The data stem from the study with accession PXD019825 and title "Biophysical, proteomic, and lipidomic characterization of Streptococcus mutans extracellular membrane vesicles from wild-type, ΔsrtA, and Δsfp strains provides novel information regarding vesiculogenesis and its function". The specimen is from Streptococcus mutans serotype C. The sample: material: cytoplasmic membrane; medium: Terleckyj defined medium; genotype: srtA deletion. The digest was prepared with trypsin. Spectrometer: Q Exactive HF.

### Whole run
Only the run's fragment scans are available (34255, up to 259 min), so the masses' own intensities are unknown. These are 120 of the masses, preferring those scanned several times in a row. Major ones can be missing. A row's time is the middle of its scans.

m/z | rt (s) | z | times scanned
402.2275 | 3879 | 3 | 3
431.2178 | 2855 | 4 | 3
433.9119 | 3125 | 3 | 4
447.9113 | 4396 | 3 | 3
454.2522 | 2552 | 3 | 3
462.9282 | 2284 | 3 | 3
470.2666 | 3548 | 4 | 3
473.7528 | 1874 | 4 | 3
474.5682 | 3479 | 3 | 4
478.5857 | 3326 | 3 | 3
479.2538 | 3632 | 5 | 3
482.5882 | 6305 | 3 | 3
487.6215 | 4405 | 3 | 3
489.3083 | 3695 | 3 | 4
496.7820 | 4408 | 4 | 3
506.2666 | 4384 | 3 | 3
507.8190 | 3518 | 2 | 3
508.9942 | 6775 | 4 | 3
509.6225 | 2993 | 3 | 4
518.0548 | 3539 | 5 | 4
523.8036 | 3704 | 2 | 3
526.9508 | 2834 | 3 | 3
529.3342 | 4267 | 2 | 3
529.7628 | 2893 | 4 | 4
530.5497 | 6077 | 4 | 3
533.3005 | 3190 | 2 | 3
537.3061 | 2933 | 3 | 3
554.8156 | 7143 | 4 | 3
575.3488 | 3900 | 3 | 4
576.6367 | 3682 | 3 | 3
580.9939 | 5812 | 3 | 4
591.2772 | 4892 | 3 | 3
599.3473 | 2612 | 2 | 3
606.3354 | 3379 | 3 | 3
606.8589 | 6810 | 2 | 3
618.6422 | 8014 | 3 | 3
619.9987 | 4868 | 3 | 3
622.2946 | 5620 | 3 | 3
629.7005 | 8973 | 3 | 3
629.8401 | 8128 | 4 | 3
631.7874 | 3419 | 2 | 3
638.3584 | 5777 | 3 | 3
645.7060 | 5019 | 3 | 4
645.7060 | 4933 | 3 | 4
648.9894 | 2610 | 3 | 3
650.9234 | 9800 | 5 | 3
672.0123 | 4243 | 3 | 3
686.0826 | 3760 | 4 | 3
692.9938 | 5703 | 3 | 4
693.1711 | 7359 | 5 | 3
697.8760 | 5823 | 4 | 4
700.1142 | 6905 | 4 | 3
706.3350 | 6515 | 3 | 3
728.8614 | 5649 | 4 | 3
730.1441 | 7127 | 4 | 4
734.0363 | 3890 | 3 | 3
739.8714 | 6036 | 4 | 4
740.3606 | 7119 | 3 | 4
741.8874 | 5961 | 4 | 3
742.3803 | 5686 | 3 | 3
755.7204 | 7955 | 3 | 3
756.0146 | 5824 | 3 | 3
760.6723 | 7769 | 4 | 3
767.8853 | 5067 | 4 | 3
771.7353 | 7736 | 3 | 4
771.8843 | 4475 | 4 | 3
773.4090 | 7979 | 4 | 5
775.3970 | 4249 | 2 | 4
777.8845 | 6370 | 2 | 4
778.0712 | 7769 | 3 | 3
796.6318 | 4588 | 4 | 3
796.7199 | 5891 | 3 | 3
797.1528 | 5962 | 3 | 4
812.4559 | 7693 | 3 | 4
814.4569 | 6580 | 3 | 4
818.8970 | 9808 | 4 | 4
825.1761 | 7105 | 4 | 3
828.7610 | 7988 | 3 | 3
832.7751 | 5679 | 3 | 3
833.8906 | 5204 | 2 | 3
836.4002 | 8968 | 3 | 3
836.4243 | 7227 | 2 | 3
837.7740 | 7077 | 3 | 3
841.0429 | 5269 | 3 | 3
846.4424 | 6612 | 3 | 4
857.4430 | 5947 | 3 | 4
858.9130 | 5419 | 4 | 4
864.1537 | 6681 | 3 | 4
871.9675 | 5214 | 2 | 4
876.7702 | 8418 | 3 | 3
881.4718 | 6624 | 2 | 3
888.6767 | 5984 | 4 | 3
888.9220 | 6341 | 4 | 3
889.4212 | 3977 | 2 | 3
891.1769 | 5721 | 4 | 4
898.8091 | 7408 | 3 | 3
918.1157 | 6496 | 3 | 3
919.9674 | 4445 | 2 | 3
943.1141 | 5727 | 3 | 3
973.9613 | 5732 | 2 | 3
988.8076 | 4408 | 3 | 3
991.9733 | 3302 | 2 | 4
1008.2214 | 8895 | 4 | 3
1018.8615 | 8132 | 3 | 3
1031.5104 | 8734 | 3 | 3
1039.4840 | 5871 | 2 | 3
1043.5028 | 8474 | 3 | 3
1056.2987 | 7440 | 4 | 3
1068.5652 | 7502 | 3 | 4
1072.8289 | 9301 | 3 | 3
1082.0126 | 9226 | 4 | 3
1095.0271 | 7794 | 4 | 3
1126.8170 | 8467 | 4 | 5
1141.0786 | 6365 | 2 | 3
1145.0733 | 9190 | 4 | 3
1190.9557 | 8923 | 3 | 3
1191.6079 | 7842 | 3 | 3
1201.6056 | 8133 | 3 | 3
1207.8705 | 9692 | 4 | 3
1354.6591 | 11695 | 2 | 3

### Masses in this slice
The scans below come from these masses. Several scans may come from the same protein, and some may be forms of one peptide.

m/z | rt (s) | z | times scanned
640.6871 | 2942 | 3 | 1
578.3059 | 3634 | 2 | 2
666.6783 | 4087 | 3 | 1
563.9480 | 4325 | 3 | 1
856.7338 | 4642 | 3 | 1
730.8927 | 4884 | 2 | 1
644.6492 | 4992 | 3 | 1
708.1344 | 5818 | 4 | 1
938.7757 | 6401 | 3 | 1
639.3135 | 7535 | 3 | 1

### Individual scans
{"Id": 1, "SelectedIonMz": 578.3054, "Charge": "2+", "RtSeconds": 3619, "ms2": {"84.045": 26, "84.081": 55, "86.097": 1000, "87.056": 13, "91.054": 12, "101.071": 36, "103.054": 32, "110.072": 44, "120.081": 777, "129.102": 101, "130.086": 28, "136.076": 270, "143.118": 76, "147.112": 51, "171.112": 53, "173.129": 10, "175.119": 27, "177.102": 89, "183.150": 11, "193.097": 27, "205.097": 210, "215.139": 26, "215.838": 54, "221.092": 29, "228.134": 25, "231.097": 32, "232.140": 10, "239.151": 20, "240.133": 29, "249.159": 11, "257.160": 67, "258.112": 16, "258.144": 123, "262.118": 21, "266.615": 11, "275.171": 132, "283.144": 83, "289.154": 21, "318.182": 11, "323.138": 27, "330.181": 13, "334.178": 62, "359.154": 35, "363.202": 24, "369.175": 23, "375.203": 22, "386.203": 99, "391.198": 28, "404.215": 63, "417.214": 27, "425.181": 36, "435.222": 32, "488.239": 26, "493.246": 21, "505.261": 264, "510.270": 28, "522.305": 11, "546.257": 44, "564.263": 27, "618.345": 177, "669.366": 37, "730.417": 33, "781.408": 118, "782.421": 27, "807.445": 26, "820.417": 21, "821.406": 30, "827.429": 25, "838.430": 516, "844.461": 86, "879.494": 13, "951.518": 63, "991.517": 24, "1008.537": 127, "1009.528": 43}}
Candidates, best first:
1) FGIGYITEQK, 0.99
Protein: ABC3 transporter permease C-terminal domain-containing protein (SMU_1365c, Q8DTH6)
Peaks accounted for: 84.045 immonium E-H2O, 84.081 immonium K-NH3, 86.097 immonium L/I, 101.071 immonium Q, 120.081 immonium F, 129.102 y1-H2O, 130.086 y1-NH3, 136.076 immonium Y, 143.118 internal GI-CO, 147.112 y1, 171.112 internal GI, 177.102 a2, 193.097 internal GY-CO, 205.097 b2, 215.139 internal IT, 221.092 internal GY, 228.134 internal GIG, 231.097 internal TE, 257.160 y2-H2O, 258.144 y2-NH3, 275.171 y2, 318.182 b3, 334.178 internal IGY, 359.154 internal TEQ, 375.203 b4, 386.203 y3-H2O, 391.198 internal GIGY, 404.215 y3, 435.222 internal GYIT, 488.239 y4-NH3, 505.261 y4, 618.345 y5, 781.408 y6, 820.417 y7-H2O, 821.406 y7-NH3, 838.430 y7, 951.518 y8, 991.517 y9-NH3, 1008.537 y9

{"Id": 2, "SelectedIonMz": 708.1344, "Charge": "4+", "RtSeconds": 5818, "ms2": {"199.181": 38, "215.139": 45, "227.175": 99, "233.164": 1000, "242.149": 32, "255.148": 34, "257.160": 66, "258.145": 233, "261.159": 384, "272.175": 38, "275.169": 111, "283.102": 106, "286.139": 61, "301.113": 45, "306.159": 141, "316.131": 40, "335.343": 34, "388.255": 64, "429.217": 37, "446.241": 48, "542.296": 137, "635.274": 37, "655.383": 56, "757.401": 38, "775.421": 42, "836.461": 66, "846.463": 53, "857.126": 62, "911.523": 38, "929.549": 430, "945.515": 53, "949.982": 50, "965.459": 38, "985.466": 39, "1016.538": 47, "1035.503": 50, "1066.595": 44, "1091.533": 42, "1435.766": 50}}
Candidates, best first:
1) FIVADADYLKEQGVTLHPSMLLIQK, 0.90
Protein: ABC3 transporter permease C-terminal domain-containing protein (SMU_1365c, Q8DTH6)
Peaks accounted for: 199.181 internal LL-CO, 215.139 internal TL, 227.175 internal LL, 233.164 a2, 242.149 internal IQ, 257.160 y2-H2O, 258.145 y2-NH3, 261.159 b2, 275.169 y2, 286.139 internal VAD, 316.131 internal PSM, 388.255 y3, 429.217 internal PSML, 542.296 internal PSMLL, 655.383 internal PSMLLI, 857.126 y23^3, 911.523 y16^2, 929.549 y8, 1066.595 y9

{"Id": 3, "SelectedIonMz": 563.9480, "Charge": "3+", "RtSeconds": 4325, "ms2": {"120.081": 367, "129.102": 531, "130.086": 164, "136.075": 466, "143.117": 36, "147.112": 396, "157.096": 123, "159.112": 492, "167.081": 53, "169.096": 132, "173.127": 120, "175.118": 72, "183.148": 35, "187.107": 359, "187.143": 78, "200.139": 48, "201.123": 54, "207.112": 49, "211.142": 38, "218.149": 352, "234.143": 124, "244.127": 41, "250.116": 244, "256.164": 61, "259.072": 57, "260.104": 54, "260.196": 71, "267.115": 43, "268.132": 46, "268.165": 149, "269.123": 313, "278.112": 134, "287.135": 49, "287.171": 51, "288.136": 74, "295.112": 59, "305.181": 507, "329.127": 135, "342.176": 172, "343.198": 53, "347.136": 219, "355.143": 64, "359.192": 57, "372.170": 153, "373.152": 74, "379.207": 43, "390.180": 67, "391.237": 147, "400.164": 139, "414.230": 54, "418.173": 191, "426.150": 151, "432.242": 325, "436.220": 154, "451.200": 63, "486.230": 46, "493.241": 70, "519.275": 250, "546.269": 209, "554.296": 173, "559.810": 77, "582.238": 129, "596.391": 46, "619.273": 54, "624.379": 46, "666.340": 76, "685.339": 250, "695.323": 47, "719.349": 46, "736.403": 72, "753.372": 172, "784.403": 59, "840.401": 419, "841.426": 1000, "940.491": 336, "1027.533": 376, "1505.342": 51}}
Candidates, best first:
1) NYSSALTISSFSPTSK, 0.99
Protein: ABC3 transporter permease C-terminal domain-containing protein (SMU_1365c, Q8DTH6)
Peaks accounted for: 120.081 immonium F, 129.102 y1-H2O, 130.086 y1-NH3, 136.075 immonium Y, 147.112 y1, 234.143 y2, 250.116 a2, 260.104 b2-H2O, 278.112 b2, 347.136 b3-H2O, 359.192 internal SSAL, 414.230 y4-H2O, 432.242 y4, 519.275 y5, 619.273 b6-NH3, 666.340 y6, 753.372 y7, 840.401 y8
Further peaks fit a co-eluting peptide: VSVGVMYMIK (2+, m/z 563.80): 187.107 b2, 260.196 y2, 343.198 b4, 391.237 y3, 554.296 y4, 685.339 y5, 784.403 y6, 841.426 y7, 940.491 y8

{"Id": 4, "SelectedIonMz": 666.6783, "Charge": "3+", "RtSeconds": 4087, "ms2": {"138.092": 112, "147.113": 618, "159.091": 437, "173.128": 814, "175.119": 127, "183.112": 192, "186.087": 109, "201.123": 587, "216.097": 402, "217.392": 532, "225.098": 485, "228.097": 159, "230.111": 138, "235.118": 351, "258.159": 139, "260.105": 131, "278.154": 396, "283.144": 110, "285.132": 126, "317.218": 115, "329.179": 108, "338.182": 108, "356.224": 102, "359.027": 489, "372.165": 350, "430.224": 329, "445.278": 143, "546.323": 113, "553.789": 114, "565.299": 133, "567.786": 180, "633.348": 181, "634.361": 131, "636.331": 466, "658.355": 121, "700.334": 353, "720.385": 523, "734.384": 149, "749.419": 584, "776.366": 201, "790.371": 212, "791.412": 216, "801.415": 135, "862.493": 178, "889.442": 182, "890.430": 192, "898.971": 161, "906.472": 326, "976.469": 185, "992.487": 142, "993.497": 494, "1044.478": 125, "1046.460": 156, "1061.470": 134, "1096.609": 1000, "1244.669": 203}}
Candidates, best first: no peptide assigned
A peptide near this m/z would explain some peaks: TAQQFDVVISNASSTQGIK (3+, m/z 665.34): 147.113 y1, 317.218 y3, 445.278 y4, 546.323 y5, 720.385 y7, 790.371 b7, 889.442 b8

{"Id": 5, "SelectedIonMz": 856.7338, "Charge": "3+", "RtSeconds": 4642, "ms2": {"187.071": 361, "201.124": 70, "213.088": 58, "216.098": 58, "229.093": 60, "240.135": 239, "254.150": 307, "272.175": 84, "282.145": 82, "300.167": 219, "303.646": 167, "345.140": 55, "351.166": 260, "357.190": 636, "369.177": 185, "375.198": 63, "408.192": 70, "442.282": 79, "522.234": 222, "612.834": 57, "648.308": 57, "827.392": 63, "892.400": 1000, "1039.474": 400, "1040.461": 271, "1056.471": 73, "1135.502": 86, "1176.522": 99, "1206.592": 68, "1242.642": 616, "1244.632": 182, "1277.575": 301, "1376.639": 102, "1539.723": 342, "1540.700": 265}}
Candidates, best first:
1) EGISANNTEIYVTHFPC[Carbamidomethyl]INC[Carbamidomethyl]TK, 0.90
Protein: Competence protein ComE (IGS65_009210, A0AAX1K251)
Peaks accounted for: 187.071 b2, 201.124 internal IS, 216.098 internal NT, 229.093 internal NN, 282.145 b3-H2O, 345.140 internal NTE, 369.177 b4-H2O, 408.192 y3, 522.234 y4, 892.400 y7, 1039.474 y8, 1176.522 y9, 1277.575 y10, 1376.639 y11, 1539.723 y12

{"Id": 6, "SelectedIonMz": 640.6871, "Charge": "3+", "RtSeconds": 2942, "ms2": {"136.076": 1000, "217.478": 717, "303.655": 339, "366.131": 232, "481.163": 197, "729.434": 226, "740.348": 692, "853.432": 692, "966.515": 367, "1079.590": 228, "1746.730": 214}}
Candidates, best first:
1) KKLNNNEILLDSDYIK, 0.90
Protein: ABC3 transporter permease C-terminal domain-containing protein (SMU_1365c, Q8DTH6)
Peaks accounted for: 136.076 immonium Y, 366.131 internal SDY, 740.348 y6, 853.432 y7, 966.515 y8, 1079.590 y9

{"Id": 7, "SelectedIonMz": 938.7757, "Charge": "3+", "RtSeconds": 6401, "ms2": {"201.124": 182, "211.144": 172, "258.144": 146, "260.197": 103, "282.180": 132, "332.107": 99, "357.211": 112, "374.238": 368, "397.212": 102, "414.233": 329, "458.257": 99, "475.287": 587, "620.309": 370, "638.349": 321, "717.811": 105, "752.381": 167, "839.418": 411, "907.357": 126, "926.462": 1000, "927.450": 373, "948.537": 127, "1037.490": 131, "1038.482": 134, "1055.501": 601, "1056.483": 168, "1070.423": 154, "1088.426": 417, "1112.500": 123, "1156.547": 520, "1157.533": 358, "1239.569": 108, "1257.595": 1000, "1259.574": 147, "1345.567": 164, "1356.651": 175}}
Candidates, best first:
1) LSEDYDTTYISGLVTTESSNYTNLK, 0.99
Protein: ABC3 transporter permease C-terminal domain-containing protein (SMU_1365c, Q8DTH6)
Peaks accounted for: 201.124 b2, 258.144 internal ISG, 260.197 y2, 332.107 internal SED, 357.211 y3-NH3, 374.238 y3, 458.257 y4-NH3, 475.287 y4, 638.349 y5, 752.381 y6, 839.418 y7, 907.357 b8-H2O, 926.462 y8, 1037.490 y9-H2O, 1038.482 y9-NH3, 1055.501 y9, 1070.423 b9-H2O, 1088.426 b9, 1156.547 y10, 1239.569 y11-H2O, 1257.595 y11, 1345.567 b12, 1356.651 y12

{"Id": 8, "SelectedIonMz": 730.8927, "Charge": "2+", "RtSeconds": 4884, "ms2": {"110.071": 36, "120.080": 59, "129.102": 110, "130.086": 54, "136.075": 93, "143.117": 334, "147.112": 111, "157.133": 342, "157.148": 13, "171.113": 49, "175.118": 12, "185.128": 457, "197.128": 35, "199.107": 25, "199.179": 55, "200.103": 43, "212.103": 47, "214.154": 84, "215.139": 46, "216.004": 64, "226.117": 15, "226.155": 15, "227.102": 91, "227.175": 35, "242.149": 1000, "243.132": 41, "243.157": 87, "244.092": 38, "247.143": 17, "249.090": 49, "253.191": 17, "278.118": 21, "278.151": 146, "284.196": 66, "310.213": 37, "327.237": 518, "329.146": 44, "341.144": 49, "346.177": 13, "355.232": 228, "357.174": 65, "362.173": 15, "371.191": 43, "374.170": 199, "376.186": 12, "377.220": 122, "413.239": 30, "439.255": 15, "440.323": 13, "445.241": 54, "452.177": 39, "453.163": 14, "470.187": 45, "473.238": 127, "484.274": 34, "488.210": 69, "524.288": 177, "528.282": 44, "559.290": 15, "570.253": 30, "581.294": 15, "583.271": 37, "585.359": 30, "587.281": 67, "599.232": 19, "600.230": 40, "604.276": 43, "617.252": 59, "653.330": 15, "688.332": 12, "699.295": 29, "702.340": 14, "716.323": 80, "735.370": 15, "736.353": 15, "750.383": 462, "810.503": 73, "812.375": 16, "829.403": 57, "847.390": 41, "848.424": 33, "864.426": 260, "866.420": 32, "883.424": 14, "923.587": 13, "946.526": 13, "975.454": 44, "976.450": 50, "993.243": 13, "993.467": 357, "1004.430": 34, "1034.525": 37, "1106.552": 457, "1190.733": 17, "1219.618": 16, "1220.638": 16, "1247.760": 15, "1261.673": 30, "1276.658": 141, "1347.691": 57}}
Candidates, best first:
1) IAGIIENPEFVMK, 0.99
Protein: ABC3 transporter permease C-terminal domain-containing protein (SMU_1365c, Q8DTH6)
Peaks accounted for: 120.080 immonium F, 129.102 y1-H2O, 130.086 y1-NH3, 143.117 internal GI-CO, 147.112 y1, 157.133 a2, 171.113 internal GI, 185.128 b2, 199.107 internal PE-CO, 199.179 internal II-CO, 212.103 internal NP, 214.154 a3, 215.139 internal IE-CO, 227.102 internal PE, 227.175 internal II, 242.149 b3, 243.132 internal IE, 244.092 internal EN, 247.143 internal FV, 278.151 y2, 284.196 internal GII, 327.237 a4, 341.144 internal ENP, 355.232 b4, 357.174 internal IEN, 374.170 internal PEF, 376.186 internal EFV, 377.220 y3, 413.239 internal GIIE, 470.187 internal ENPE, 473.238 internal PEFV, 488.210 internal NPEF, 524.288 y4, 604.276 internal PEFVM, 653.330 y5, 750.383 y6, 864.426 y7, 975.454 y8-H2O, 976.450 y8-H2O iso1, 993.467 y8, 1106.552 y9, 1276.658 y11, 1347.691 y12

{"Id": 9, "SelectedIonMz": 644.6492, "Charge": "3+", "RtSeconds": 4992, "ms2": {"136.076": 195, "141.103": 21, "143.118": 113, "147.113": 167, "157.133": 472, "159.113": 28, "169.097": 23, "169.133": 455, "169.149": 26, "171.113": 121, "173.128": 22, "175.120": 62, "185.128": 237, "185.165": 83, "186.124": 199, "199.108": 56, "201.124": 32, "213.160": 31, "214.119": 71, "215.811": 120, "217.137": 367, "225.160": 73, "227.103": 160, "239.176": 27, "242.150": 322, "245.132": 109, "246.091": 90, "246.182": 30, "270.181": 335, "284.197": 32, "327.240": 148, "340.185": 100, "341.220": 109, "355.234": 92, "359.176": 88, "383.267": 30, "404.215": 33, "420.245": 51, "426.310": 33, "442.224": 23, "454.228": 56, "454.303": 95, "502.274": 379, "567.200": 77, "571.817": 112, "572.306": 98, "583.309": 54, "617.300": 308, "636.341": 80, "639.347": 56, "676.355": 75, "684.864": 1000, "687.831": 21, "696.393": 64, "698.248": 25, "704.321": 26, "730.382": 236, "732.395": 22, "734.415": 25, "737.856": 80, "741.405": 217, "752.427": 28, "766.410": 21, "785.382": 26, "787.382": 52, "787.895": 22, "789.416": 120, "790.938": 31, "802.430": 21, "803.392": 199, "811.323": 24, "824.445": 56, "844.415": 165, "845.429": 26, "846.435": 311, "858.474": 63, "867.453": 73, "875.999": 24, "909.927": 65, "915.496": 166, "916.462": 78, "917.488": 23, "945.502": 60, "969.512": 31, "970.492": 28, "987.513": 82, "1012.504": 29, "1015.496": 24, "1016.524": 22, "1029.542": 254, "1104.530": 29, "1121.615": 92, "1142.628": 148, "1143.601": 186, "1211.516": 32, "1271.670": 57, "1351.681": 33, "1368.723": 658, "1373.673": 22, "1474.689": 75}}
Candidates, best first: unknown

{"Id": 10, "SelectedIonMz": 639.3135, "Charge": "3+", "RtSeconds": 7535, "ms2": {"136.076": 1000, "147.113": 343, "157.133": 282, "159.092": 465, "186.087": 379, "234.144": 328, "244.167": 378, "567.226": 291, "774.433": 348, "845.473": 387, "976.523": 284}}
Candidates, best first:
1) LSWQDYFMANAELISK, 0.90
Protein: Competence protein ComE (IGS65_009210, A0AAX1K251)
Peaks accounted for: 136.076 immonium Y, 147.113 y1, 159.092 immonium W, 186.087 internal AN, 234.144 y2, 774.433 y7, 845.473 y8, 976.523 y9

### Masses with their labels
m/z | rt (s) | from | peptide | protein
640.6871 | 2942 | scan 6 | KKLNNNEILLDSDYIK | ABC3 transporter permease C-terminal domain-containing protein (Q8DTH6)
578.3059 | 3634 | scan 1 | FGIGYITEQK | ABC3 transporter permease C-terminal domain-containing protein (Q8DTH6)
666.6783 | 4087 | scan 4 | unassigned | -
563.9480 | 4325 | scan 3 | NYSSALTISSFSPTSK | ABC3 transporter permease C-terminal domain-containing protein (Q8DTH6)
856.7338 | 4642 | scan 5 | EGISANNTEIYVTHFPC[Carbamidomethyl]INC[Carbamidomethyl]TK | Competence protein ComE (A0AAX1K251)
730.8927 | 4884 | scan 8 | IAGIIENPEFVMK | ABC3 transporter permease C-terminal domain-containing protein (Q8DTH6)
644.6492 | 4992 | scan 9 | unassigned | -
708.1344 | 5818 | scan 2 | FIVADADYLKEQGVTLHPSMLLIQK | ABC3 transporter permease C-terminal domain-containing protein (Q8DTH6)
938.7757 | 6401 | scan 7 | LSEDYDTTYISGLVTTESSNYTNLK | ABC3 transporter permease C-terminal domain-containing protein (Q8DTH6)
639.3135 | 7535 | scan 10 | LSWQDYFMANAELISK | Competence protein ComE (A0AAX1K251)

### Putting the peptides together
- Scans 1, 2, 3, 6, 7 and 8: 6 peptides of ABC3 transporter permease C-terminal domain-containing protein (SMU_1365c, Q8DTH6). These scans cover residues 99-114, 125-140, 163-175, 188-197, 227-251 and 584-608 of its 781 residues.
- Scans 5 and 10: 2 peptides of Competence protein ComE (IGS65_009210, A0AAX1K251). These scans cover residues 5-20 and 83-104 of its 150 residues.